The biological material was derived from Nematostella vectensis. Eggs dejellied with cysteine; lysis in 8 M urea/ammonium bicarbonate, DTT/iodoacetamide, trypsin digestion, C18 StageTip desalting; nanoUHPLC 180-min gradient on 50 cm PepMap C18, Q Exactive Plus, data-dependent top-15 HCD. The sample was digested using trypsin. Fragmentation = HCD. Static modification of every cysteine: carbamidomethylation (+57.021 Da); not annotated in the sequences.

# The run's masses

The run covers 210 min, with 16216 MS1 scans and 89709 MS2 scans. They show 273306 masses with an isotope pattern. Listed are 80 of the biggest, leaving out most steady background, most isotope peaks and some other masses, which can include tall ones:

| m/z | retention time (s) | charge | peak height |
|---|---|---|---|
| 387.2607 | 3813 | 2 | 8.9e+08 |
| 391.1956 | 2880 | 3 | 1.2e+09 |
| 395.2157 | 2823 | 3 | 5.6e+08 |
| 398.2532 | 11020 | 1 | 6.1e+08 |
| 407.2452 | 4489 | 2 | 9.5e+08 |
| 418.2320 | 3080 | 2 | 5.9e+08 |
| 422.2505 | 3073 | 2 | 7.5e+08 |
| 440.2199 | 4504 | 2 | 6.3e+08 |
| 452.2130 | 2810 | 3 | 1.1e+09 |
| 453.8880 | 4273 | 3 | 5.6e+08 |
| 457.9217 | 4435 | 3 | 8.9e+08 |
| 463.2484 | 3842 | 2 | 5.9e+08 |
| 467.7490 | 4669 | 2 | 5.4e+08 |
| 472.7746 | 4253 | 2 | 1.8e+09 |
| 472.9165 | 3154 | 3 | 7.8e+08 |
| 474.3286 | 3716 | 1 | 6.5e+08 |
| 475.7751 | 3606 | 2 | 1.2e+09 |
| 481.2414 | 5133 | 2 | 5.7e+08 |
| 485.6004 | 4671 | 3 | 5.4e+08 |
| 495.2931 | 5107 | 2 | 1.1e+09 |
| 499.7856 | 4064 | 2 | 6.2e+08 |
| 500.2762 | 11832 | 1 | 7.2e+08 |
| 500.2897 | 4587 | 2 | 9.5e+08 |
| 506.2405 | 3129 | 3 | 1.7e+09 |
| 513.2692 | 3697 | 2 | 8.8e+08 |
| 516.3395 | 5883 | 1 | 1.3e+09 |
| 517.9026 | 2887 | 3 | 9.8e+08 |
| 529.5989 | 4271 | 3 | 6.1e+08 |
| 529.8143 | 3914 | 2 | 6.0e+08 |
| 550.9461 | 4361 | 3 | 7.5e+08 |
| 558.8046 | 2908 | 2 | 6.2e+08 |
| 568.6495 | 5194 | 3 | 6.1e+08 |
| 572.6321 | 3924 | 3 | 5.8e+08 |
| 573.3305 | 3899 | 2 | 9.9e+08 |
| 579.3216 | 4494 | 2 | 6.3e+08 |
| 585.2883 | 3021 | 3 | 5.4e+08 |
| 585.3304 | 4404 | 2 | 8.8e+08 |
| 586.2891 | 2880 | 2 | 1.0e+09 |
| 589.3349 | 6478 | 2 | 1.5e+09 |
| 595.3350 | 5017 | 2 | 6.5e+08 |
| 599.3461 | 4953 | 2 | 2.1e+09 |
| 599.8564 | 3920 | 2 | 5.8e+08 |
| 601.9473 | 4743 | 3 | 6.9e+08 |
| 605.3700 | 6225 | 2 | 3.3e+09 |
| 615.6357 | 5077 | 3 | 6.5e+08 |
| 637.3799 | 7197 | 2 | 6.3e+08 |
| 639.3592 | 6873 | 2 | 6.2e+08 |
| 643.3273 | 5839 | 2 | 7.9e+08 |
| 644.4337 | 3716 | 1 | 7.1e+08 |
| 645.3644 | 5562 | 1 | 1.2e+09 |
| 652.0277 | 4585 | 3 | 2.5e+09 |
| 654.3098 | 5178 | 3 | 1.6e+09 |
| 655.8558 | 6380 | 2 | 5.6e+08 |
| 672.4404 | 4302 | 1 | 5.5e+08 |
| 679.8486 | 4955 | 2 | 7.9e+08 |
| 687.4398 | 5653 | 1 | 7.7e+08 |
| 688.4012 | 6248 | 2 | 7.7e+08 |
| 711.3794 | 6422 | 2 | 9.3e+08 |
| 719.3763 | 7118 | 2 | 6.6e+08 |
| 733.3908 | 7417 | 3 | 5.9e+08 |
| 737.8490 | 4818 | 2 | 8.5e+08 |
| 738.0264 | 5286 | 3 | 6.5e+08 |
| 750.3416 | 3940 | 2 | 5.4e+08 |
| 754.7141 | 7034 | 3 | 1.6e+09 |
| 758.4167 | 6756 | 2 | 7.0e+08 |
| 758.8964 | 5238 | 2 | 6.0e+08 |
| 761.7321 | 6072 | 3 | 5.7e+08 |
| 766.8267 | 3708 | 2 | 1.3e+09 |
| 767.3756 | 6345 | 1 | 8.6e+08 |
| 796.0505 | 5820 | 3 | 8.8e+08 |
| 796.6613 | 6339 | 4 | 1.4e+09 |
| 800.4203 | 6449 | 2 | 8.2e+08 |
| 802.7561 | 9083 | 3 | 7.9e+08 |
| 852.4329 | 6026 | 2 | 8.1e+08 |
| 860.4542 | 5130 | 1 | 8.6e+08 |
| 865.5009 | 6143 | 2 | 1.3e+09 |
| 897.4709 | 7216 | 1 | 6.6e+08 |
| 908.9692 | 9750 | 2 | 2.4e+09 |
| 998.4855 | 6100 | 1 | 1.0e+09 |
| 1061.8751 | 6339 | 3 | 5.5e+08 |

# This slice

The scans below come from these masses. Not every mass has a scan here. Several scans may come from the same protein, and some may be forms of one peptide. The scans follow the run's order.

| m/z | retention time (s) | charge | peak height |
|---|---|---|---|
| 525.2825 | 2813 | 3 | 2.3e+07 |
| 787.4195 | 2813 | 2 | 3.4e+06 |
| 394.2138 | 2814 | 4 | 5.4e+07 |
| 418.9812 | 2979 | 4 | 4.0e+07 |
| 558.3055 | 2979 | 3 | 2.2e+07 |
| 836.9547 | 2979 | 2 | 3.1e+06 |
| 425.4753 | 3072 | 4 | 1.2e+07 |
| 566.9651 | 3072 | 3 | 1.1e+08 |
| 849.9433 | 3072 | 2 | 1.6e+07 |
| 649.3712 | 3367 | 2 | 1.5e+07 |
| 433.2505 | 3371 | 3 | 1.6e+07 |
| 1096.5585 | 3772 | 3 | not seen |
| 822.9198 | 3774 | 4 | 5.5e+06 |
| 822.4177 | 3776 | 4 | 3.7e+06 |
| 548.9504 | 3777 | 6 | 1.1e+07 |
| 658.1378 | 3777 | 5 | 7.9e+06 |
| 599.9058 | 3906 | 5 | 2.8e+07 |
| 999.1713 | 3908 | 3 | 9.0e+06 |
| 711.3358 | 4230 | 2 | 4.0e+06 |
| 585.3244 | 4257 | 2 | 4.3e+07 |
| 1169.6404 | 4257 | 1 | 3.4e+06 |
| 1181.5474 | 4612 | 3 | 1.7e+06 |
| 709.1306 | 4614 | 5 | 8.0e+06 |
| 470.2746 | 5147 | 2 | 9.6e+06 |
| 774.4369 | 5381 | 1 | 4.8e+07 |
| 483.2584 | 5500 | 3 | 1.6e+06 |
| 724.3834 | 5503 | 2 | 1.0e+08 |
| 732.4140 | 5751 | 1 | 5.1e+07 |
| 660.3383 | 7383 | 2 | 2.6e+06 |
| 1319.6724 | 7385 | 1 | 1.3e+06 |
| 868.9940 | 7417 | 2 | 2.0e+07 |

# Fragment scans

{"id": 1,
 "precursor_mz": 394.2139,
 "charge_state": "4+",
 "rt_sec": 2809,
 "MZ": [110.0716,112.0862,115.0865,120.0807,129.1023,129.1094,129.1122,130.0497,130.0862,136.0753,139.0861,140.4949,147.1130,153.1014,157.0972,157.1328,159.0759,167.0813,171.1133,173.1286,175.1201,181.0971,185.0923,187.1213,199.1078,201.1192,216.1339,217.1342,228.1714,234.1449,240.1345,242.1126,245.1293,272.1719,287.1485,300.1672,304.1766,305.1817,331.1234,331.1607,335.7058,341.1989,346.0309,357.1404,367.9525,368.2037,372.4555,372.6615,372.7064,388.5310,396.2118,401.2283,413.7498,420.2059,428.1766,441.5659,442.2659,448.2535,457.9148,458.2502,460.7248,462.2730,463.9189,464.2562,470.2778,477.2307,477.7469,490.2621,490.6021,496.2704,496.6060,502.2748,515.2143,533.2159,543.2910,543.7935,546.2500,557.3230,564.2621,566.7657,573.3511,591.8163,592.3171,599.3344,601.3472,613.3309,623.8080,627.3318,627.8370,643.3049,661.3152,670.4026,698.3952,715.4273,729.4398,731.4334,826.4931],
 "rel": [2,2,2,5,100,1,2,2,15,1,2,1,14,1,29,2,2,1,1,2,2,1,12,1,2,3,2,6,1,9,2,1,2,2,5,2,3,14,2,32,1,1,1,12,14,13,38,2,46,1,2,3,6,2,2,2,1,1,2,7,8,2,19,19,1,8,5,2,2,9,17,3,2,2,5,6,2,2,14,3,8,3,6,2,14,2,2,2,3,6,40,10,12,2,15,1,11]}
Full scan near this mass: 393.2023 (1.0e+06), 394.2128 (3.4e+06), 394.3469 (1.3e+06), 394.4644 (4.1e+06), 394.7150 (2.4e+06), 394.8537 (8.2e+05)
Assignment: SPFRPTVKPSGDASK
Estimated probability: 99%
Runners-up: none
Source protein: Calponin-homology (CH) domain-containing protein (NEMVEDRAFT_v1g239614, A7RNL3)
Annotation: 112.0862 immonium R-NH3; 120.0807 immonium F; 129.1023 y_1-H2O; 129.1122 immonium R; 130.0862 y_1-NH3; 147.1130 y_1; 157.0972 a_2; 167.0813 b_2-H2O; 185.0923 b_2; 216.1339 y_2-H2O; 234.1449 y_2; 242.1126 internal PSG; 305.1817 y_3; 331.1234 internal SGDA; 331.1607 y_7²⁺; 357.1404 internal PSGD; 372.4555 y_14⁴⁺; 372.7064 y_14⁴⁺ isotope; 401.2283 internal PFR; 420.2059 y_4; 428.1766 internal PSGDA; 463.9189 y_13³⁺; 464.2562 y_13³⁺ isotope; 477.2307 y_5; 496.2704 y_14³⁺; 502.2748 internal FRPT; 543.7935 y_11²⁺; 546.2500 y_6-H2O; 564.2621 y_6; 599.3344 internal PFRPT; 613.3309 y_12-NH3²⁺; 643.3049 y_7-H2O; 661.3152 y_7; 698.3952 internal PFRPTV

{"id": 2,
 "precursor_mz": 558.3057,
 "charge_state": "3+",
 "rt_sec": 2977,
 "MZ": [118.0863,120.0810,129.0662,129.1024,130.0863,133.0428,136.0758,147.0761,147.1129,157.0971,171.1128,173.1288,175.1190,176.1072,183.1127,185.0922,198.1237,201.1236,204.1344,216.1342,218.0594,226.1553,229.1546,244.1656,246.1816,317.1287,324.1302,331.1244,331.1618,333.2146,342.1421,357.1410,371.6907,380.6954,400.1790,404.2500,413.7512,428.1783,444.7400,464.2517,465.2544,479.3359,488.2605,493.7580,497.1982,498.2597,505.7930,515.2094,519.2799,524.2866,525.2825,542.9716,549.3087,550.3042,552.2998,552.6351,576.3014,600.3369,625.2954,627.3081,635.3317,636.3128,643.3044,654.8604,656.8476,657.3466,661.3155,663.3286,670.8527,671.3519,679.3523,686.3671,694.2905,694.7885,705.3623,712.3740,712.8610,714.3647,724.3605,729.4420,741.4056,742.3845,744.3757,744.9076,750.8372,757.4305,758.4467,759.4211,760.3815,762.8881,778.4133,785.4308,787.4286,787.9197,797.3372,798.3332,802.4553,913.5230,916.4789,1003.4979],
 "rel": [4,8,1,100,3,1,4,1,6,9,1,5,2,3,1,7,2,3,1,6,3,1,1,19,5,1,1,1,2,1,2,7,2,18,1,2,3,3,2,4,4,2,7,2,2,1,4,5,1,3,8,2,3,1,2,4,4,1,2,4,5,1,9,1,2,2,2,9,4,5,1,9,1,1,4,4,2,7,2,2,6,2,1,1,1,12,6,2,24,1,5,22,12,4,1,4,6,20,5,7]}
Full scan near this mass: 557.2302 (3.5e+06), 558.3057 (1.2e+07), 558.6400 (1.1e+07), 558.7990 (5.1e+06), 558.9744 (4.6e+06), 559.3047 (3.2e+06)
Compared with scan 1, this peptide measures about 99.07 Da heavier. Recurring here: scan 1's b_2. Shifted by that mass: scan 1's y_1 to 246.1816 (y_2 here), y_2 to 333.2146 (y_3 here), y_3 to 404.2500 (y_4 here), y_4 to 519.2799 (y_5 here), y_5 to 576.3014 (y_6 here).
Assignment: SPFRPTVKPSGDASKV
Estimated probability: 99%
Runners-up: none
Source protein: Calponin-homology (CH) domain-containing protein (NEMVEDRAFT_v1g239614, A7RNL3)
Annotation: 118.0863 y_1; 120.0810 immonium F; 157.0971 a_2; 185.0922 b_2; 229.1546 y_2-NH3; 246.1816 y_2; 331.1244 internal SGDA; 333.2146 y_3; 357.1410 internal PSGD; 371.6907 y_8-H2O²⁺; 380.6954 y_8²⁺; 404.2500 y_4; 428.1783 internal PSGDA; 444.7400 y_9²⁺; 488.2605 b_4; 505.7930 b_9²⁺; 515.2094 internal PSGDAS; 519.2799 y_5; 549.3087 b_10²⁺; 552.2998 p-H2O³⁺; 552.6351 p-NH3³⁺; 576.3014 y_6; 635.3317 b_12²⁺; 663.3286 y_7; 670.8527 b_13²⁺; 671.3519 b_13²⁺ isotope; 686.3671 b_6; 705.3623 b_14-H2O²⁺; 714.3647 b_14²⁺; 744.9076 y_14²⁺; 757.4305 a_7; 760.3815 y_8; 778.4133 b_15²⁺; 785.4308 b_7; 913.5230 b_8

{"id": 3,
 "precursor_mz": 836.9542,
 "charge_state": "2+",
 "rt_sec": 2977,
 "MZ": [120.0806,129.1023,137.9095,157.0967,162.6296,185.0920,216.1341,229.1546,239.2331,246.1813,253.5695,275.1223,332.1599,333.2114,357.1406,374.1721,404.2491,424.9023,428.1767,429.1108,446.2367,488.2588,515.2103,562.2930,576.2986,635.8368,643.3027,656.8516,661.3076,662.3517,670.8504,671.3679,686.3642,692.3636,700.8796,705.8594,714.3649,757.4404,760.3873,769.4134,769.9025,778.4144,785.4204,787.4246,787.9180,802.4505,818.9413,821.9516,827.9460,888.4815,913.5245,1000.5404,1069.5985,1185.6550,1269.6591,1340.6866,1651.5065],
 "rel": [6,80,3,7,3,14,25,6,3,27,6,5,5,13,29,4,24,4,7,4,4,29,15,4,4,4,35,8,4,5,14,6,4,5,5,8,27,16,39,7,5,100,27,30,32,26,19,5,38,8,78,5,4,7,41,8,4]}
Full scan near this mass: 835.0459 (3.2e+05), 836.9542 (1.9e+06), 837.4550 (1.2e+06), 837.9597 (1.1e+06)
The same neutral mass as scan 2, in a different charge state and at about the same time. Recurring here: scan 2's b_13²⁺, b_14²⁺, b_15²⁺, y_2, y_3, y_4, y_6 and y_8.
Assignment: SPFRPTVKPSGDASKV
Estimated probability: 99%
Runners-up: none
Source protein: Calponin-homology (CH) domain-containing protein (NEMVEDRAFT_v1g239614, A7RNL3)
Annotation: 120.0806 immonium F; 157.0967 a_2; 185.0920 b_2; 216.1341 internal SK; 229.1546 y_2-NH3; 246.1813 y_2; 332.1599 b_3; 333.2114 y_3; 357.1406 internal PSGD; 404.2491 y_4; 428.1767 internal PSGDA; 488.2588 b_4; 515.2103 internal PSGDAS; 576.2986 y_6; 670.8504 b_13²⁺; 671.3679 y_13²⁺; 686.3642 b_6; 705.8594 b_14-NH3²⁺; 714.3649 b_14²⁺; 760.3873 y_8; 769.4134 b_15-H2O²⁺; 769.9025 b_15-NH3²⁺; 778.4144 b_15²⁺; 785.4204 b_7; 827.9460 p-H2O²⁺; 888.4815 y_9; 913.5245 b_8; 1185.6550 y_12; 1269.6591 b_12; 1340.6866 b_13

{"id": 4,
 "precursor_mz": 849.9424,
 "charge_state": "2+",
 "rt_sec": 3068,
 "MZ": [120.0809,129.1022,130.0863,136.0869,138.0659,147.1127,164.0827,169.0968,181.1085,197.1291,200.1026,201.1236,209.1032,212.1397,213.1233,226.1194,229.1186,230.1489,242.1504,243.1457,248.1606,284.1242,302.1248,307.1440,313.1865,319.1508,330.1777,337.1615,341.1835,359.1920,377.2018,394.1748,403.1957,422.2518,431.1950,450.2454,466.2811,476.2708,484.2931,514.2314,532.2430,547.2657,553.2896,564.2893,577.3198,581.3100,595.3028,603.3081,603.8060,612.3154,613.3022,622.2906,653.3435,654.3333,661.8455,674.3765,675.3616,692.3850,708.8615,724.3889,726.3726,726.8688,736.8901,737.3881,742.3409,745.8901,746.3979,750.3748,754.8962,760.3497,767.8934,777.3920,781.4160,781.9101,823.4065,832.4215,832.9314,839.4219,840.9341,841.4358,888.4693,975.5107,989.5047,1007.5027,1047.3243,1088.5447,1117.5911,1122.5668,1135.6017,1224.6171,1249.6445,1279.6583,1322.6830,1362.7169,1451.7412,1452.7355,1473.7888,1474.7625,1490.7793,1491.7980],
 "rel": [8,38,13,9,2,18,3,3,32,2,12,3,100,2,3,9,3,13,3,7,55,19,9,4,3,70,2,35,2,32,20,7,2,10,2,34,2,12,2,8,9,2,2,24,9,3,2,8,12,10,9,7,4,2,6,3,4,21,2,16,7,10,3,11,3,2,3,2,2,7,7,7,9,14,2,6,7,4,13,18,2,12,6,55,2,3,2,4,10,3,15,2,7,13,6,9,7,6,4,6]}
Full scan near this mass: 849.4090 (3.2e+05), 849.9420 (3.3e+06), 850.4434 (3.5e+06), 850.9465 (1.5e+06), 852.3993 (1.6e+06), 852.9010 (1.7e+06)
Assignment: HAQLNKPADFTVETK
Estimated probability: 99%
Runners-up: none
Source protein: Calponin-homology (CH) domain-containing protein (NEMVEDRAFT_v1g239614, A7RNL3)
Annotation: 120.0809 immonium F; 129.1022 y_1-H2O; 130.0863 y_1-NH3; 147.1127 y_1; 169.0968 internal PA; 181.1085 a_2; 200.1026 internal AQ; 201.1236 internal TV; 209.1032 b_2; 229.1186 internal VE; 230.1489 y_2-H2O; 242.1504 internal QL; 243.1457 internal NK; 248.1606 y_2; 284.1242 internal PAD; 313.1865 internal AQL; 319.1508 b_3-H2O; 337.1615 b_3; 359.1920 y_3-H2O; 377.2018 y_3; 422.2518 a_4; 431.1950 internal PADF; 450.2454 b_4; 476.2708 y_4; 532.2430 internal PADFT; 547.2657 b_5-NH3; 564.2893 b_5; 577.3198 y_5; 603.3081 b_11-H2O²⁺; 603.8060 b_11-NH3²⁺; 612.3154 b_11²⁺; 661.8455 b_12²⁺; 674.3765 b_6-H2O; 675.3616 b_6-NH3; 692.3850 b_6; 724.3889 y_6; 726.3726 b_13²⁺; 726.8688 b_13²⁺ isotope; 736.8901 y_13-H2O²⁺; 737.3881 y_13-NH3²⁺; 745.8901 y_13²⁺; 746.3979 y_13²⁺ isotope; 767.8934 b_14-H2O²⁺; 781.4160 y_14²⁺; 839.4219 y_7; 840.9341 p-H2O²⁺; 841.4358 p-NH3²⁺; 975.5107 b_9; 989.5047 y_9-H2O; 1007.5027 y_9; 1117.5911 y_10-H2O; 1122.5668 b_10; 1135.6017 y_10; 1249.6445 y_11; 1322.6830 b_12; 1362.7169 y_12; 1451.7412 b_13; 1452.7355 b_13 isotope; 1490.7793 y_13

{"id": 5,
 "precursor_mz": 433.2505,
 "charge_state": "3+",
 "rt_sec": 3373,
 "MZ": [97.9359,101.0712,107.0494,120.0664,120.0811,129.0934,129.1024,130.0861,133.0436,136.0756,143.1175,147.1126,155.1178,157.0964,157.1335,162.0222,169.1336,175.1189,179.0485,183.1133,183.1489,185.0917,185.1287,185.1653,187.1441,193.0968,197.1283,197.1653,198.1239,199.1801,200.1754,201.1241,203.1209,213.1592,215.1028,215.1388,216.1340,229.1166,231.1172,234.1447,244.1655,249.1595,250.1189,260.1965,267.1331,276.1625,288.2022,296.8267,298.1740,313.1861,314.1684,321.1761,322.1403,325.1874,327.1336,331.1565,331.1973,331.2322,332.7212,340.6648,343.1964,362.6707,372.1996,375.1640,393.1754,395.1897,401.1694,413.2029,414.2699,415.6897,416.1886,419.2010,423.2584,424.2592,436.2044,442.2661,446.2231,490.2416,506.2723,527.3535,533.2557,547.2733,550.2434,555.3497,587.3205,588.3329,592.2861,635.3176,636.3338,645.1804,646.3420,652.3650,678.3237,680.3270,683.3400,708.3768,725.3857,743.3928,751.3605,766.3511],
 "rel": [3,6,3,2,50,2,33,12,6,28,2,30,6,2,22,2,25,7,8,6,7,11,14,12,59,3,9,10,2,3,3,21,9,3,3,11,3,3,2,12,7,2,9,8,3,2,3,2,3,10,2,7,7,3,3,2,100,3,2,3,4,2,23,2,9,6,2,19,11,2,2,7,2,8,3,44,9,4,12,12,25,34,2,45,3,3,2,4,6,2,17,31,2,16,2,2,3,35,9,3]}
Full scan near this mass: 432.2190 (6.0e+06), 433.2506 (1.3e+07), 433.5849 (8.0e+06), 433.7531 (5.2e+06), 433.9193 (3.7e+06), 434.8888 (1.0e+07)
Assignment: KVDVLPVTDPSK
Estimated probability: 99%
Runners-up: none
Source protein: Calponin-homology (CH) domain-containing protein (NEMVEDRAFT_v1g239614, A7RNL3)
Annotation: 129.1024 y_1-H2O; 130.0861 y_1-NH3; 147.1126 y_1; 157.0964 y_3-H2O²⁺; 200.1754 a_2; 215.1028 y_4-NH3²⁺; 216.1340 y_2-H2O; 234.1447 y_2; 298.1740 internal PVT; 313.1861 y_3-H2O; 314.1684 y_3-NH3; 325.1874 b_3-H2O; 331.1973 y_3; 343.1964 b_3; 372.1996 y_7²⁺; 401.1694 internal TDPS; 413.2029 internal PVTD; 414.2699 a_4; 424.2592 b_4-H2O; 442.2661 b_4; 446.2231 y_4; 527.3535 a_5; 547.2733 y_5; 555.3497 b_5; 646.3420 y_6; 725.3857 y_7-H2O; 743.3928 y_7

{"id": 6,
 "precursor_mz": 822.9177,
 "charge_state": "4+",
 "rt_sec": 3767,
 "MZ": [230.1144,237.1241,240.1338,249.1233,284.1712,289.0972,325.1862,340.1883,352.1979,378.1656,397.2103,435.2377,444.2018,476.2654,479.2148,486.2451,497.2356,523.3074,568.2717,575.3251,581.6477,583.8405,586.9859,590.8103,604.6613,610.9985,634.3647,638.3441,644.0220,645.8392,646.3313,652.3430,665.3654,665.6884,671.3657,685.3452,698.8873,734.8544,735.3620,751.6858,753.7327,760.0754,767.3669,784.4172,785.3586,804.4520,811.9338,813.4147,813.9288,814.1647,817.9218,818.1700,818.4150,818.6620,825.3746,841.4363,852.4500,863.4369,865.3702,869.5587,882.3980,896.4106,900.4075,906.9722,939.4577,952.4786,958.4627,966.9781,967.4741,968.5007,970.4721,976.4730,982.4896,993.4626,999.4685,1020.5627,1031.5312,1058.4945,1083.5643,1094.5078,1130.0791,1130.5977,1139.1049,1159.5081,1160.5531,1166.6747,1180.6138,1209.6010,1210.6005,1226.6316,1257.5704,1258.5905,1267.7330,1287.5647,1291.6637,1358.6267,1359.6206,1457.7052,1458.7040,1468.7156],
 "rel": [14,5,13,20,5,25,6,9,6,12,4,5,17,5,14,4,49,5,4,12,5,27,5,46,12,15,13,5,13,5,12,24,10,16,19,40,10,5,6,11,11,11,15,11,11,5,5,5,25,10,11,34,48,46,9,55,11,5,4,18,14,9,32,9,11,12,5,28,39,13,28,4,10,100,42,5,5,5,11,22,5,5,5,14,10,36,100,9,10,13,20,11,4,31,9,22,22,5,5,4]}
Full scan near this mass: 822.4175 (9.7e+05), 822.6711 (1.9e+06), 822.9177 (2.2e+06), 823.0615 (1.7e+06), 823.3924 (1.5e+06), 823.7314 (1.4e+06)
Assignment: QTIKPDSVVEEKPGIHAVTYTPEDEGRYK via the M+2 peak
Estimated probability: 98%
Runners-up: none
Source protein: Calponin-homology (CH) domain-containing protein (NEMVEDRAFT_v1g239614, A7RNL3)
Annotation: 230.1144 b_2; 325.1862 b_3-H2O; 435.2377 b_8²⁺; 476.2654 b_9-NH3²⁺; 497.2356 y_8²⁺; 523.3074 y_4; 586.9859 b_16³⁺; 652.3430 y_5; 665.3654 b_6-H2O; 767.3669 y_6; 817.9218 p-H2O⁴⁺; 818.1700 p-NH3⁴⁺; 818.4150 p-NH3⁴⁺ isotope; 818.6620 p-NH3⁴⁺ 2nd isotope; 852.4500 b_8-NH3; 896.4106 y_7; 906.9722 b_17-NH3²⁺; 939.4577 y_25³⁺; 958.4627 y_17-NH3²⁺; 966.9781 y_17²⁺; 967.4741 y_17²⁺ isotope; 993.4626 y_8; 1094.5078 y_9; 1139.1049 b_21-NH3²⁺; 1209.6010 y_21²⁺; 1226.6316 b_11; 1257.5704 y_10; 1358.6267 y_11; 1359.6206 y_11 isotope; 1457.7052 y_12; 1458.7040 y_12 isotope

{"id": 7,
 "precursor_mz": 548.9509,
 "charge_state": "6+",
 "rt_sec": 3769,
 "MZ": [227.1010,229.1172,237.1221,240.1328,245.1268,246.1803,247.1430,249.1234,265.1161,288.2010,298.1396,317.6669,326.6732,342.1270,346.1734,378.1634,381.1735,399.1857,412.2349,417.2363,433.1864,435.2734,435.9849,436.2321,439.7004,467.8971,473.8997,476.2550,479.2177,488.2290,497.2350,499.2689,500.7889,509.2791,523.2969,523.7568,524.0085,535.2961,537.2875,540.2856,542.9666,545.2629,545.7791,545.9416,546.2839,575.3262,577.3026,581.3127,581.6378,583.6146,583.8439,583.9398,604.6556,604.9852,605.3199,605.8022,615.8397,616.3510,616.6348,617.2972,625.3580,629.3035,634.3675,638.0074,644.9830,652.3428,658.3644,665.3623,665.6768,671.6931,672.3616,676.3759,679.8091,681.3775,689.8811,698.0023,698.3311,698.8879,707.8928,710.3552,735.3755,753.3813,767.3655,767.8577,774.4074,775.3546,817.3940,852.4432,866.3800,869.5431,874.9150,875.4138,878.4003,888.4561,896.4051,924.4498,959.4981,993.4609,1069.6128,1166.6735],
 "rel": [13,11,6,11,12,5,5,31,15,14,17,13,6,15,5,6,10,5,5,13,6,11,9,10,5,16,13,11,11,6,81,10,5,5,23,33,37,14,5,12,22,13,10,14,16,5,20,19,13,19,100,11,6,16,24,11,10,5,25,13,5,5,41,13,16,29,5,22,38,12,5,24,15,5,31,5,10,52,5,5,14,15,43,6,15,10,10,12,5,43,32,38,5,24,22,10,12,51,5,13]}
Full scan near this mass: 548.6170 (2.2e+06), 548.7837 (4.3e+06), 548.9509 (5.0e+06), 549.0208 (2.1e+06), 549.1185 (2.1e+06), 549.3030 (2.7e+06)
Assignment: QTIKPDSVVEEKPGIHAVTYTPEDEGRYK via the M+2 peak
Estimated probability: 90%
Runners-up: none
Source protein: Calponin-homology (CH) domain-containing protein (NEMVEDRAFT_v1g239614, A7RNL3)
Annotation: 317.6669 y_5-H2O²⁺; 326.6732 y_5²⁺; 342.1270 internal PED; 399.1857 internal PDSV; 439.7004 y_7-H2O²⁺; 476.2550 b_9-NH3²⁺; 488.2290 y_8-H2O²⁺; 497.2350 y_8²⁺; 523.2969 y_4; 540.2856 b_10-H2O²⁺; 545.7791 p-NH3⁶⁺; 545.9416 p-NH3⁶⁺ isotope; 575.3262 internal PGIHAV; 644.9830 y_17³⁺; 652.3428 y_5; 665.3623 b_6-H2O; 679.8091 y_11²⁺; 753.3813 b_7-NH3; 767.3655 y_6; 852.4432 b_8-NH3; 878.4003 y_7-H2O; 896.4051 y_7; 993.4609 y_8

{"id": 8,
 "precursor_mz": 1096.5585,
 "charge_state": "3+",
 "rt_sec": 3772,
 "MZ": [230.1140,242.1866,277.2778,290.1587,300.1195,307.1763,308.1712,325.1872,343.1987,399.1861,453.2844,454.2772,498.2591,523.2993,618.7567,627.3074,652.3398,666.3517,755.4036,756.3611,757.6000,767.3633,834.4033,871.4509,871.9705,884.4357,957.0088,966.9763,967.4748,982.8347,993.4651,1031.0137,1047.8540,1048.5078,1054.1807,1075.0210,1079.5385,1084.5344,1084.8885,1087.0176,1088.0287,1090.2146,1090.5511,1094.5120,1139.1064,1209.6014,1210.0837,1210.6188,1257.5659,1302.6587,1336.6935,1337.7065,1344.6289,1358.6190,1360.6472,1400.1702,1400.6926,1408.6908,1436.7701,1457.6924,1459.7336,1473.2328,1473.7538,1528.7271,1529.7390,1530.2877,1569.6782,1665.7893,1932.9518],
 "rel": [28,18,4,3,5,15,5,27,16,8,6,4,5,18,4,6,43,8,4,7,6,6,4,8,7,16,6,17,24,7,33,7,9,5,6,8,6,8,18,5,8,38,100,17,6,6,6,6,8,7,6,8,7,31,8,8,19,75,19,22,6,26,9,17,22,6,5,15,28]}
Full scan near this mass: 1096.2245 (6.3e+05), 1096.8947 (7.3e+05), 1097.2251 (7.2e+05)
Assignment: QTIKPDSVVEEKPGIHAVTYTPEDEGRYK via the M+1 peak
Estimated probability: 99%
Runners-up: none
Source protein: Calponin-homology (CH) domain-containing protein (NEMVEDRAFT_v1g239614, A7RNL3)
Annotation: 230.1140 b_2; 242.1866 internal IK; 300.1195 internal PDS; 308.1712 internal GIH; 325.1872 b_3-H2O; 343.1987 b_3; 399.1861 internal PDSV; 453.2844 b_4-H2O; 498.2591 internal PDSVV; 523.2993 y_4; 652.3398 y_5; 666.3517 b_6-NH3; 756.3611 y_13-NH3²⁺; 767.3633 y_6; 966.9763 y_17²⁺; 967.4748 y_17²⁺ isotope; 993.4651 y_8; 1090.2146 p-H2O³⁺; 1090.5511 p-NH3³⁺; 1094.5120 y_9; 1209.6014 y_21²⁺; 1257.5659 y_10; 1302.6587 y_23²⁺; 1337.7065 b_12-NH3; 1358.6190 y_11; 1400.1702 y_25-NH3²⁺; 1408.6908 y_25²⁺; 1457.6924 y_12; 1528.7271 y_13; 1529.7390 y_13 isotope; 1665.7893 y_14; 1932.9518 y_17

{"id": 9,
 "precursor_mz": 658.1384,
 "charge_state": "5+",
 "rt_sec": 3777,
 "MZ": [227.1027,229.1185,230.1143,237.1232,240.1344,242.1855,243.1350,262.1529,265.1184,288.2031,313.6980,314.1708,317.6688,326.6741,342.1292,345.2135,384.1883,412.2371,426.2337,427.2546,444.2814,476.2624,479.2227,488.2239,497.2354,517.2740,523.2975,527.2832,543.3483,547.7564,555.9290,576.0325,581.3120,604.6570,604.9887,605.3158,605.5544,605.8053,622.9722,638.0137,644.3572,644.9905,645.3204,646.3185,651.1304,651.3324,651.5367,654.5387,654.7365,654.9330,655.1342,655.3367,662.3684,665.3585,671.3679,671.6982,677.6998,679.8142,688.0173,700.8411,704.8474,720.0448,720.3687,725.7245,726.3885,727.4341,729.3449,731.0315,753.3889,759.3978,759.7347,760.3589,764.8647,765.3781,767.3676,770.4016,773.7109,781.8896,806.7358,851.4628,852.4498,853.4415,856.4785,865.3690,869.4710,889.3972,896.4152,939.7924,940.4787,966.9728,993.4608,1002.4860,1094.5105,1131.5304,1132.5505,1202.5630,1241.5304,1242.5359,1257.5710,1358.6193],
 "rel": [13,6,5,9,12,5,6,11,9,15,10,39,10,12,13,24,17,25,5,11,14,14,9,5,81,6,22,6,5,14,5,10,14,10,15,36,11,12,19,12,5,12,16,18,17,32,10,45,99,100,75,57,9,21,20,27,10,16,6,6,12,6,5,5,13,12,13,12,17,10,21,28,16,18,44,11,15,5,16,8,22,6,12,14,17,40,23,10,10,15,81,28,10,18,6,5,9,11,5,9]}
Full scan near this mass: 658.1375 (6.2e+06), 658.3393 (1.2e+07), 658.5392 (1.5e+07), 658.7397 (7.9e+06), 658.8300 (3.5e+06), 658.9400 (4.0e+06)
Assignment: QTIKPDSVVEEKPGIHAVTYTPEDEGRYK
Estimated probability: 99%
Runners-up: none
Source protein: Calponin-homology (CH) domain-containing protein (NEMVEDRAFT_v1g239614, A7RNL3)
Annotation: 227.1027 internal PE; 229.1185 internal VE; 230.1143 b_2; 237.1232 internal TY-CO; 242.1855 internal IK; 262.1529 y_4²⁺; 265.1184 internal TY; 317.6688 y_5-H2O²⁺; 326.6741 y_5²⁺; 342.1292 internal PED; 384.1883 y_6²⁺; 426.2337 b_8-H2O²⁺; 476.2624 b_9-NH3²⁺; 488.2239 y_8-H2O²⁺; 497.2354 y_8²⁺; 523.2975 y_4; 547.7564 y_9²⁺; 555.9290 y_14³⁺; 644.9905 y_17³⁺; 645.3204 y_17³⁺ isotope; 654.5387 p-H2O⁵⁺; 654.7365 p-NH3⁵⁺; 654.9330 p-NH3⁵⁺ isotope; 655.1342 p-NH3⁵⁺ 2nd isotope; 655.3367 p-NH3⁵⁺ 3rd isotope; 665.3585 b_6-H2O; 679.8142 y_11²⁺; 726.3885 b_13²⁺; 729.3449 y_12²⁺; 764.8647 y_13²⁺; 767.3676 y_6; 770.4016 b_7; 773.7109 y_20³⁺; 806.7358 y_21³⁺; 851.4628 b_8-H2O; 852.4498 b_8-NH3; 869.4710 b_8; 896.4152 y_7; 966.9728 y_17²⁺; 993.4608 y_8; 1094.5105 y_9; 1257.5710 y_10; 1358.6193 y_11

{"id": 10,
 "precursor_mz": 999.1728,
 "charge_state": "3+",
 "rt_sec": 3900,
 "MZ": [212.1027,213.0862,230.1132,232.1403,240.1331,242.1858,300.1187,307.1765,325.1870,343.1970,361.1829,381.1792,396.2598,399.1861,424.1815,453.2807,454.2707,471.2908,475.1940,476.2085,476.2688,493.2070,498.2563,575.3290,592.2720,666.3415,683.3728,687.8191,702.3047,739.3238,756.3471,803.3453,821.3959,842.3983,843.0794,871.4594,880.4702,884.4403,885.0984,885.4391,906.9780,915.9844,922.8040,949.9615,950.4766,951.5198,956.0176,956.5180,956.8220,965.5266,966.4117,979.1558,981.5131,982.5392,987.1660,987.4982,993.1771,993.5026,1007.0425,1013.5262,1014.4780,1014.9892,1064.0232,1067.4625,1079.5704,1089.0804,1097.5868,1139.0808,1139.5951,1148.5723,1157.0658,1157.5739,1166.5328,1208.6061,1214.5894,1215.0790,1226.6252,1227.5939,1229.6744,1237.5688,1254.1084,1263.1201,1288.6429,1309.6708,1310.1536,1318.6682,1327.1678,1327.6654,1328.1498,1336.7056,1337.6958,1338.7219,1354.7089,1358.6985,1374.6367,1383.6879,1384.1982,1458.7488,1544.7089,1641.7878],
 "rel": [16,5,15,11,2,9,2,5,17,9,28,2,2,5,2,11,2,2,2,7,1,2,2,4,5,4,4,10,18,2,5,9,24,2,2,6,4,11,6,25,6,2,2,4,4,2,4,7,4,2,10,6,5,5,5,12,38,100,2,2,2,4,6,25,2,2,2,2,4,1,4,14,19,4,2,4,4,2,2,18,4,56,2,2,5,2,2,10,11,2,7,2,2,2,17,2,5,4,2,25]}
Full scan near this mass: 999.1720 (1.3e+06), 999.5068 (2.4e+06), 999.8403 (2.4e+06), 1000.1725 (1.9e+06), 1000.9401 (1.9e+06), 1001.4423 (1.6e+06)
Compared with scan 9, the neutral mass is about 291.16 Da lighter. Recurring here: scan 9's b_2. Moved by the same mass: scan 9's y_4 to 232.1403 (y_2 here), y_6 to 476.2085 (y_4 here), y_8 to 702.3047 (y_6 here), y_9 to 803.3453 (y_7 here), y_10 to 966.4117 (y_8 here).
Assignment: QTIKPDSVVEEKPGIHAVTYTPEDEGR
Estimated probability: 99%
Runners-up: none
Source protein: Calponin-homology (CH) domain-containing protein (NEMVEDRAFT_v1g239614, A7RNL3)
Annotation: 212.1027 b_2-H2O; 213.0862 b_2-NH3; 230.1132 b_2; 232.1403 y_2; 242.1858 internal IK; 300.1187 internal PDS; 325.1870 b_3-H2O; 343.1970 b_3; 361.1829 y_3; 396.2598 internal KPGI; 399.1861 internal PDSV; 453.2807 b_4-H2O; 454.2707 b_4-NH3; 471.2908 b_4; 475.1940 y_8-NH3²⁺; 476.2085 y_4; 476.2688 b_9-NH3²⁺; 498.2563 internal PDSVV; 575.3290 internal PGIHAV; 666.3415 b_6-NH3; 683.3728 b_6; 687.8191 y_12²⁺; 702.3047 y_6; 803.3453 y_7; 821.3959 y_15²⁺; 871.4594 b_16-NH3²⁺; 885.4391 y_16²⁺; 906.9780 b_17-NH3²⁺; 922.8040 y_25³⁺; 949.9615 y_17²⁺; 951.5198 b_9-NH3; 956.0176 b_18-H2O²⁺; 956.5180 b_18-NH3²⁺; 966.4117 y_8; 993.1771 p-H2O³⁺; 993.5026 p-NH3³⁺; 1007.0425 b_19-NH3²⁺; 1014.4780 y_18²⁺; 1064.0232 y_19²⁺; 1067.4625 y_9; 1079.5704 b_10-H2O; 1097.5868 b_10; 1139.0808 b_21-NH3²⁺; 1148.5723 y_21-NH3²⁺; 1157.0658 y_21²⁺; 1166.5328 y_10; 1208.6061 b_11-H2O; 1214.5894 y_22²⁺; 1226.6252 b_11; 1237.5688 y_11; 1254.1084 y_23-H2O²⁺; 1263.1201 y_23²⁺; 1309.6708 b_24-NH3²⁺; 1318.6682 y_24-NH3²⁺; 1327.1678 y_24²⁺; 1336.7056 b_12-H2O; 1337.6958 b_12-NH3; 1354.7089 b_12; 1374.6367 y_12; 1383.6879 y_25²⁺; 1384.1982 y_25²⁺ isotope; 1544.7089 y_14; 1641.7878 y_15

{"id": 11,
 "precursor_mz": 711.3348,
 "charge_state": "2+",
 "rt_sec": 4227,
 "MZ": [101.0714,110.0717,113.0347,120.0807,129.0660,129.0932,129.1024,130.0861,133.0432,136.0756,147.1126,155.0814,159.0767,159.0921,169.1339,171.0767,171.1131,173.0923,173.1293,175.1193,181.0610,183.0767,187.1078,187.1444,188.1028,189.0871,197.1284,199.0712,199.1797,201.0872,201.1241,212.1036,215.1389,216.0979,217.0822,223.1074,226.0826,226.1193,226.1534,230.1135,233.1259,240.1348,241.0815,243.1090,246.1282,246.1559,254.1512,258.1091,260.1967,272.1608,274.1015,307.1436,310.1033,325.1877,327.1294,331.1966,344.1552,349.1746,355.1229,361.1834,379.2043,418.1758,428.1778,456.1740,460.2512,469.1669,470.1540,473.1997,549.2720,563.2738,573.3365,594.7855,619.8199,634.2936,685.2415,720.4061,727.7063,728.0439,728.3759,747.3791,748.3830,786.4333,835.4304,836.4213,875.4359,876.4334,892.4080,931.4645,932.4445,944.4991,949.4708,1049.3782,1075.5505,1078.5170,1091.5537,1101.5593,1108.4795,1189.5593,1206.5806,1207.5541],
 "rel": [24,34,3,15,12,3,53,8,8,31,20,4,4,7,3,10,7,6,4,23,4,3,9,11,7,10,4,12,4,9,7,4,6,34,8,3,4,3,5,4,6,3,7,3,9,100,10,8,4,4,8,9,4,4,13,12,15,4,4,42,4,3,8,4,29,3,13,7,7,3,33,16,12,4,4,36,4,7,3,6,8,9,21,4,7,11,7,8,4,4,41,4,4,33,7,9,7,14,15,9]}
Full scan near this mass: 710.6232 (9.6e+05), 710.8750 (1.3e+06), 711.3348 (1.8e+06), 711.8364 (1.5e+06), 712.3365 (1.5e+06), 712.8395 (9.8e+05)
Assignment: TNQENDFLVDAR
Estimated probability: 99%
Runners-up: none
Source protein: Calponin-homology (CH) domain-containing protein (NEMVEDRAFT_v1g239614, A7RNL3)
Annotation: 101.0714 immonium Q; 120.0807 immonium F; 175.1193 y_1; 188.1028 a_2; 199.0712 b_2-NH3; 216.0979 b_2; 230.1135 internal QE-CO; 243.1090 internal NQ; 246.1559 y_2; 258.1091 internal QE; 327.1294 b_3-NH3; 344.1552 b_3; 361.1834 y_3; 456.1740 b_4-NH3; 460.2512 y_4; 473.1997 b_4; 573.3365 y_5; 594.7855 y_10-H2O²⁺; 685.2415 b_6-NH3; 720.4061 y_6; 835.4304 y_7; 931.4645 y_8-H2O; 932.4445 y_8-NH3; 949.4708 y_8; 1078.5170 y_9; 1189.5593 y_10-NH3; 1206.5806 y_10

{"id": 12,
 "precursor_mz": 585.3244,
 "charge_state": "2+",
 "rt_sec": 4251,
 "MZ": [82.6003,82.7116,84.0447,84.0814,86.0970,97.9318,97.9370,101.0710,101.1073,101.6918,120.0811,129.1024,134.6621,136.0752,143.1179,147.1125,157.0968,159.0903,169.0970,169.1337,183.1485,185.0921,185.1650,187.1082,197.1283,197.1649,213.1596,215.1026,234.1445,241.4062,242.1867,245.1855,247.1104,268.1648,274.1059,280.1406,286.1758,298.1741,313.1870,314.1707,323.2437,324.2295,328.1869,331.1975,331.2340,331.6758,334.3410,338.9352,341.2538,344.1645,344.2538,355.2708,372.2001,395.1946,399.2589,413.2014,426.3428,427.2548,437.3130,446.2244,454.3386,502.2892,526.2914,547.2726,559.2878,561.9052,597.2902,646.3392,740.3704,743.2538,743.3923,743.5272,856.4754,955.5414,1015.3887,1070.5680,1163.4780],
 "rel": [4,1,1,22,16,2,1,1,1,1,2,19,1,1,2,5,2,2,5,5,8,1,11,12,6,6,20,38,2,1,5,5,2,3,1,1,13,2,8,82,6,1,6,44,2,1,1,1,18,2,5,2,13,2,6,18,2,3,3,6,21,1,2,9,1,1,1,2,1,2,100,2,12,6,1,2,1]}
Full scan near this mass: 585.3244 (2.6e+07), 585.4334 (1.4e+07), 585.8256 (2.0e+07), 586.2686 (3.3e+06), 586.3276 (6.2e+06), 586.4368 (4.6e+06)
Relative to scan 5, the neutral mass is about 128.10 Da lighter. Shared peaks include that scan's y_1, y_2, y_3, y_4, y_5, y_6, y_7 and y_7²⁺. Moved by the same mass: scan 5's b_3 to 215.1026 (b_2 here), b_4 to 314.1707 (b_3 here), b_5 to 427.2548 (b_4 here).
Assignment: VDVLPVTDPSK
Estimated probability: 99%
Runners-up: none
Source protein: Calponin-homology (CH) domain-containing protein (NEMVEDRAFT_v1g239614, A7RNL3)
Annotation: 84.0814 immonium K-NH3; 86.0970 immonium L/I; 101.1073 immonium K; 129.1024 y_1-H2O; 147.1125 y_1; 157.0968 internal PS-CO; 169.1337 internal PV-CO; 185.0921 internal PS; 185.1650 internal VL-CO; 187.1082 a_2; 197.1283 internal PV; 213.1596 internal VL; 215.1026 b_2; 234.1445 y_2; 286.1758 a_3; 298.1741 internal PVT; 313.1870 y_3-H2O; 314.1707 b_3; 328.1869 internal DVL; 331.1975 y_3; 372.2001 y_7²⁺; 399.2589 a_4; 413.2014 internal PVTD; 427.2548 b_4; 446.2244 y_4; 547.2726 y_5; 597.2902 internal PVTDPS; 646.3392 y_6; 743.3923 y_7; 856.4754 y_8; 955.5414 y_9; 1070.5680 y_10

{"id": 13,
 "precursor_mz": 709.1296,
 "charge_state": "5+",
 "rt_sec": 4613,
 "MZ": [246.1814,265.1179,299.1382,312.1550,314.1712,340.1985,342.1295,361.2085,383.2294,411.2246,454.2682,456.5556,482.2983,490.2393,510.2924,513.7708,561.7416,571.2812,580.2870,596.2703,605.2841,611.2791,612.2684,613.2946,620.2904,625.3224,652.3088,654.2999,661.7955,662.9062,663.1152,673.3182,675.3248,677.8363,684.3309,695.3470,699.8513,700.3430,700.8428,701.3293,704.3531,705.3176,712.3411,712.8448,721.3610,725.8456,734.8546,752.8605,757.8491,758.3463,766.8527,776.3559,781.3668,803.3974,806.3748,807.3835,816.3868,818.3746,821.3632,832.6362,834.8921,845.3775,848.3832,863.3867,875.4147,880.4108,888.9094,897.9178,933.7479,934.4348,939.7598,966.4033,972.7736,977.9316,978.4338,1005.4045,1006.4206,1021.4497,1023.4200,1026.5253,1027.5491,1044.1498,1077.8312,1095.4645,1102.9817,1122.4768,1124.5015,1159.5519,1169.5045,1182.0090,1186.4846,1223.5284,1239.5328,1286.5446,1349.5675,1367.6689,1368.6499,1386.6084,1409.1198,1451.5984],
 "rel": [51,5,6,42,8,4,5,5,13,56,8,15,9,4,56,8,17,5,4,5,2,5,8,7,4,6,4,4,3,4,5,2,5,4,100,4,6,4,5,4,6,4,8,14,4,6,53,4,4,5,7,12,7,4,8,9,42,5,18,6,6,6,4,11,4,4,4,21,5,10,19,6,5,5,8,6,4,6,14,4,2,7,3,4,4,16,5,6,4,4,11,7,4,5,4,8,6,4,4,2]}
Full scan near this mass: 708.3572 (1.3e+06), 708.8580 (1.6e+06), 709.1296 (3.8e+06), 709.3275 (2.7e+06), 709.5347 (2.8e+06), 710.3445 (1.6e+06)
Assignment: DVPVDVVPNKDGTYSCYYTPEDEGRHSVDVK via the M+1 peak
Estimated probability: 90%
Runners-up: none
Source protein: Calponin-homology (CH) domain-containing protein (NEMVEDRAFT_v1g239614, A7RNL3)
Annotation: 246.1814 y_2; 265.1179 internal TY; 312.1550 b_3; 314.1712 internal VDV; 340.1985 internal PNK; 342.1295 internal PED; 361.2085 y_3; 383.2294 a_4; 411.2246 b_4; 456.5556 y_12³⁺; 490.2393 y_13³⁺; 510.2924 internal PVDVV; 513.7708 y_9²⁺; 571.2812 y_10²⁺; 613.2946 internal PNKDGT; 625.3224 b_6; 675.3248 y_12-H2O²⁺; 684.3309 y_12²⁺; 725.8456 y_13-H2O²⁺; 734.8546 y_13²⁺; 807.3835 y_14-H2O²⁺; 816.3868 y_14²⁺; 888.9094 y_15-H2O²⁺; 897.9178 y_15²⁺; 939.7598 y_24³⁺; 972.7736 y_25³⁺; 977.9316 y_16²⁺; 978.4338 y_16²⁺ isotope; 1021.4497 y_17²⁺; 1026.5253 y_9; 1044.1498 y_27³⁺; 1102.9817 y_18²⁺; 1182.0090 y_20²⁺; 1239.5328 y_21²⁺; 1367.6689 y_12; 1409.1198 y_24²⁺

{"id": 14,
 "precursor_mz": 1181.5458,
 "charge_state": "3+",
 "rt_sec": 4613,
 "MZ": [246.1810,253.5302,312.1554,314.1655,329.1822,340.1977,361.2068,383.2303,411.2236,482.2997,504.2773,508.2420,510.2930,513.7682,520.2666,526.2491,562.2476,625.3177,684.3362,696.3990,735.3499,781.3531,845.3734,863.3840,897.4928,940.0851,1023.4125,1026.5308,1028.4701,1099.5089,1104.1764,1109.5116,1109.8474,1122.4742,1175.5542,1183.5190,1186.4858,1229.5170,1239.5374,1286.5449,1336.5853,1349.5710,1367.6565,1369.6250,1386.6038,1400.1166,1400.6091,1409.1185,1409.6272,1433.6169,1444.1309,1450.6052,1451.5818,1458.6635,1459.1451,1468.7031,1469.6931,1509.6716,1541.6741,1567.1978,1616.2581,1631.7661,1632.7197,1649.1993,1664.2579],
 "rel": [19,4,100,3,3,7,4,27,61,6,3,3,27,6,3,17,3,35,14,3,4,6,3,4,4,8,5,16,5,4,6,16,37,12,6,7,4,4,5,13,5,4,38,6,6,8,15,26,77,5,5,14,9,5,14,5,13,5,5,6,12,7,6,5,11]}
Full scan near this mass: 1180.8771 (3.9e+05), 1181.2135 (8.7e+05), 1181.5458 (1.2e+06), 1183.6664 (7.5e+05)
Assignment: DVPVDVVPN(+0.98)KDGTYSCYYTPEDEGRHSVDVK via the M+1 peak
Estimated probability: 80%
Runners-up: DVPVDVVPNKDGTYSCYYTPEDEGRHSVDVK via the M+2 peak, 10%
Source protein: Calponin-homology (CH) domain-containing protein (NEMVEDRAFT_v1g239614, A7RNL3)
Annotation, assuming the first: 246.1810 y_2; 312.1554 b_3; 361.2068 y_3; 383.2303 a_4; 411.2236 b_4; 508.2420 b_5-H2O; 510.2930 internal PVDVV; 513.7682 y_9²⁺; 526.2491 b_5; 625.3177 b_6; 684.3362 y_12²⁺; 897.4928 y_8; 1026.5308 y_9; 1109.8474 y_29³⁺; 1239.5374 y_21²⁺; 1367.6565 y_12; 1400.6091 y_24-H2O²⁺; 1409.6272 y_24²⁺; 1459.1451 y_25²⁺; 1468.7031 y_13; 1541.6741 b_27²⁺; 1631.7661 y_14; 1664.2579 y_29²⁺

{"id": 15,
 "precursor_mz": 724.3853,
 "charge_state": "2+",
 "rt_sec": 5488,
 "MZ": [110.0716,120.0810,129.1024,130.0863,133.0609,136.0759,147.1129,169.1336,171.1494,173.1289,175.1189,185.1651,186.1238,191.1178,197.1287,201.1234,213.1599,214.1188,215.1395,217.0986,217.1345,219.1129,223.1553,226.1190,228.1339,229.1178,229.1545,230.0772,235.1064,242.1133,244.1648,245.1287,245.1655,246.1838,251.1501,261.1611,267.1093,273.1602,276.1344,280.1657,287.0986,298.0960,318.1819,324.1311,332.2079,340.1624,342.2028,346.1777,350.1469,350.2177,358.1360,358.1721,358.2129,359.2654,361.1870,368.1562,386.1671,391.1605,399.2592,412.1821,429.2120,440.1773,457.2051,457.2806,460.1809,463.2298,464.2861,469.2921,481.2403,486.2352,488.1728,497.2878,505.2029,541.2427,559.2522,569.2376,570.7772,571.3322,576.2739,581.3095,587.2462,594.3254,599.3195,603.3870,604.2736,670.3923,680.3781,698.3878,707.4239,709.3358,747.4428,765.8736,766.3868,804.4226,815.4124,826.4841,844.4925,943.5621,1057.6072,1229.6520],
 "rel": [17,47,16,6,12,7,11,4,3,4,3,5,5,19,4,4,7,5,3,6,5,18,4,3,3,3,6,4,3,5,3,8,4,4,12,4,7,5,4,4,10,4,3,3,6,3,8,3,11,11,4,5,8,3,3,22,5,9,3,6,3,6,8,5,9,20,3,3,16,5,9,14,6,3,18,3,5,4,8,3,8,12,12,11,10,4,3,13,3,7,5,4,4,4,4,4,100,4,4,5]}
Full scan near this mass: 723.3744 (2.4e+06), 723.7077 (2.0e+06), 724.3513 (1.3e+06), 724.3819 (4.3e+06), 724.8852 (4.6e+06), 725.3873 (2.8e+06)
Assignment: FAGDNVPGSPFLVK
Estimated probability: 99%
Runners-up: none
Source protein: Calponin-homology (CH) domain-containing protein (NEMVEDRAFT_v1g239614, A7RNL3)
Annotation: 120.0810 immonium F; 129.1024 y_1-H2O; 130.0863 y_1-NH3; 147.1129 y_1; 191.1178 a_2; 219.1129 b_2; 229.1545 y_2-NH3; 242.1133 internal PGS; 246.1838 y_2; 276.1344 b_3; 287.0986 internal GDN; 358.1360 internal AGDN; 358.2129 internal PFL; 359.2654 y_3; 386.1671 internal GDNV; 391.1605 b_4; 457.2806 internal PFLV; 486.2352 internal PGSPF; 488.1728 b_5-NH3; 505.2029 b_5; 576.2739 a_6; 587.2462 b_6-NH3; 599.3195 internal PGSPFL; 603.3870 y_5; 604.2736 b_6; 747.4428 y_7; 826.4841 y_8-H2O; 844.4925 y_8; 943.5621 y_9; 1057.6072 y_10; 1229.6520 y_12

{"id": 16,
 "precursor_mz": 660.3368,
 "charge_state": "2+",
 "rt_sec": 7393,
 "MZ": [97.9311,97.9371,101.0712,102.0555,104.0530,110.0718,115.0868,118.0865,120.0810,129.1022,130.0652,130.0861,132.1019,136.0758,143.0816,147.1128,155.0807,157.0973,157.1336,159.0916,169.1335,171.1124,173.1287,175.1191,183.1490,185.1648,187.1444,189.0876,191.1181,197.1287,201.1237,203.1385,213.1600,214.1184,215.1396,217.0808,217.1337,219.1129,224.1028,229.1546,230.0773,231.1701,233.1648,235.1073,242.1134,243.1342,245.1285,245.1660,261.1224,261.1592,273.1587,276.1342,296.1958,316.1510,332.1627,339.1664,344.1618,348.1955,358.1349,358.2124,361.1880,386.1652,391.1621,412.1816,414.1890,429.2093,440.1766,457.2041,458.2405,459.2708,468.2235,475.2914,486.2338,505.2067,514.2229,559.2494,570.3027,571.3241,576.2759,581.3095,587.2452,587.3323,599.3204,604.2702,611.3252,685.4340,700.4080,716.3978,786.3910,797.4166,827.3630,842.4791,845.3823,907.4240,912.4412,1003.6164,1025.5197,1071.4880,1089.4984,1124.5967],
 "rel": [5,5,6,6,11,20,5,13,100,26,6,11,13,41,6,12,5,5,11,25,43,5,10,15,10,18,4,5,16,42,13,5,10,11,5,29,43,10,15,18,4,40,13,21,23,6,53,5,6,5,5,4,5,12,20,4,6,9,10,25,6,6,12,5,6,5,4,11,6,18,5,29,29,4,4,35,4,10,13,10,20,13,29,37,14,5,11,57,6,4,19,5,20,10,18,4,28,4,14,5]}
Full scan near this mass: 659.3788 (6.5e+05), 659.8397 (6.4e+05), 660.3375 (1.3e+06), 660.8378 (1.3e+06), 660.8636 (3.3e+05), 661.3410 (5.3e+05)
Relative to scan 15, this peptide measures about 128.10 Da lighter. Shared peaks include scan 15's b_2, b_3, b_4, b_5 and b_6. Shifted by that mass: scan 15's y_2 to 118.0865 (y_1 here), y_3 to 231.1701 (y_2 here), y_5 to 475.2914 (y_4 here), y_8 to 716.3978 (y_7 here).
Assignment: FAGDNVPGSPFLV
Estimated probability: 99%
Runners-up: none
Source protein: Calponin-homology (CH) domain-containing protein (NEMVEDRAFT_v1g239614, A7RNL3)
Annotation: 118.0865 y_1; 120.0810 immonium F; 191.1181 a_2; 213.1600 y_2-H2O; 219.1129 b_2; 224.1028 internal PGS-H2O; 231.1701 y_2; 242.1134 internal PGS; 276.1342 b_3; 332.1627 internal SPF; 339.1664 internal PGSP; 358.1349 internal AGDN; 358.2124 internal PFL; 386.1652 internal GDNV; 391.1621 b_4; 475.2914 y_4; 486.2338 internal PGSPF; 505.2067 b_5; 576.2759 a_6; 587.2452 b_6-NH3; 599.3204 internal PGSPFL; 604.2702 b_6; 716.3978 y_7; 827.3630 b_9-H2O; 845.3823 b_9; 1071.4880 b_11-H2O; 1089.4984 b_11

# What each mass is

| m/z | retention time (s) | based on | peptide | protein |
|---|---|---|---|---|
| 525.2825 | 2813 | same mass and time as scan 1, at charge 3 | SPFRPTVKPSGDASK | Calponin-homology (CH) domain-containing protein (A7RNL3) |
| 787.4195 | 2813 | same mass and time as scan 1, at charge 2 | SPFRPTVKPSGDASK | Calponin-homology (CH) domain-containing protein (A7RNL3) |
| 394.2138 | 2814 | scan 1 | SPFRPTVKPSGDASK | Calponin-homology (CH) domain-containing protein (A7RNL3) |
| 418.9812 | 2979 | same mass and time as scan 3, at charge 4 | SPFRPTVKPSGDASKV | Calponin-homology (CH) domain-containing protein (A7RNL3) |
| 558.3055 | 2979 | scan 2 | SPFRPTVKPSGDASKV | Calponin-homology (CH) domain-containing protein (A7RNL3) |
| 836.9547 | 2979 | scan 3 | SPFRPTVKPSGDASKV | Calponin-homology (CH) domain-containing protein (A7RNL3) |
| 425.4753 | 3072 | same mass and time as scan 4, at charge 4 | HAQLNKPADFTVETK | Calponin-homology (CH) domain-containing protein (A7RNL3) |
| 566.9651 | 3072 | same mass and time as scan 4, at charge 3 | HAQLNKPADFTVETK | Calponin-homology (CH) domain-containing protein (A7RNL3) |
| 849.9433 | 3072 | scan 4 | HAQLNKPADFTVETK | Calponin-homology (CH) domain-containing protein (A7RNL3) |
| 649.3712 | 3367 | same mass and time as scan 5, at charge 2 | KVDVLPVTDPSK | Calponin-homology (CH) domain-containing protein (A7RNL3) |
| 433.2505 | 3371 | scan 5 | KVDVLPVTDPSK | Calponin-homology (CH) domain-containing protein (A7RNL3) |
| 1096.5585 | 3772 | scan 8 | QTIKPDSVVEEKPGIHAVTYTPEDEGRYK via the M+1 peak | Calponin-homology (CH) domain-containing protein (A7RNL3) |
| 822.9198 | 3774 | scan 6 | QTIKPDSVVEEKPGIHAVTYTPEDEGRYK via the M+2 peak | Calponin-homology (CH) domain-containing protein (A7RNL3) |
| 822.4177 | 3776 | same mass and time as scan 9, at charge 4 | QTIKPDSVVEEKPGIHAVTYTPEDEGRYK | Calponin-homology (CH) domain-containing protein (A7RNL3) |
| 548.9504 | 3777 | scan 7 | QTIKPDSVVEEKPGIHAVTYTPEDEGRYK via the M+2 peak | Calponin-homology (CH) domain-containing protein (A7RNL3) |
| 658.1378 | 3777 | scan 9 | QTIKPDSVVEEKPGIHAVTYTPEDEGRYK | Calponin-homology (CH) domain-containing protein (A7RNL3) |
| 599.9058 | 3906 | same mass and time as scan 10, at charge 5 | QTIKPDSVVEEKPGIHAVTYTPEDEGR | Calponin-homology (CH) domain-containing protein (A7RNL3) |
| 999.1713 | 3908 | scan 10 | QTIKPDSVVEEKPGIHAVTYTPEDEGR | Calponin-homology (CH) domain-containing protein (A7RNL3) |
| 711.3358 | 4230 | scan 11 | TNQENDFLVDAR | Calponin-homology (CH) domain-containing protein (A7RNL3) |
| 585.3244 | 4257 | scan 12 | VDVLPVTDPSK | Calponin-homology (CH) domain-containing protein (A7RNL3) |
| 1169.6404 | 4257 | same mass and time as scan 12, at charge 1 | VDVLPVTDPSK | Calponin-homology (CH) domain-containing protein (A7RNL3) |
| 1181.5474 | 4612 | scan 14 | DVPVDVVPN(+0.98)KDGTYSCYYTPEDEGRHSVDVK via the M+1 peak (uncertain) | Calponin-homology (CH) domain-containing protein (A7RNL3) |
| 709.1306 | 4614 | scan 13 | DVPVDVVPNKDGTYSCYYTPEDEGRHSVDVK via the M+1 peak | Calponin-homology (CH) domain-containing protein (A7RNL3) |
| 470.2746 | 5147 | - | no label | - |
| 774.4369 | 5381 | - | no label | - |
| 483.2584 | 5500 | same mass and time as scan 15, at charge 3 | FAGDNVPGSPFLVK | Calponin-homology (CH) domain-containing protein (A7RNL3) |
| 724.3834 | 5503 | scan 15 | FAGDNVPGSPFLVK | Calponin-homology (CH) domain-containing protein (A7RNL3) |
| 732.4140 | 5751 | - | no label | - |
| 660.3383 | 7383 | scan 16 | FAGDNVPGSPFLV | Calponin-homology (CH) domain-containing protein (A7RNL3) |
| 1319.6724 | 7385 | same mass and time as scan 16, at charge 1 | FAGDNVPGSPFLV | Calponin-homology (CH) domain-containing protein (A7RNL3) |
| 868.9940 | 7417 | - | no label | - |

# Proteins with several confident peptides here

- Scans 1, 2, 3, 4, 5, 6, 7, 8, 9, 10, 11, 12, 13, 14, 15 and 16: 11 peptides of Calponin-homology (CH) domain-containing protein (NEMVEDRAFT_v1g239614, A7RNL3). These scans cover residues 1569-1580, 1590-1604, 1717-1745, 1854-1869, 1882-1893 and 1911-1955 of its 3367 residues.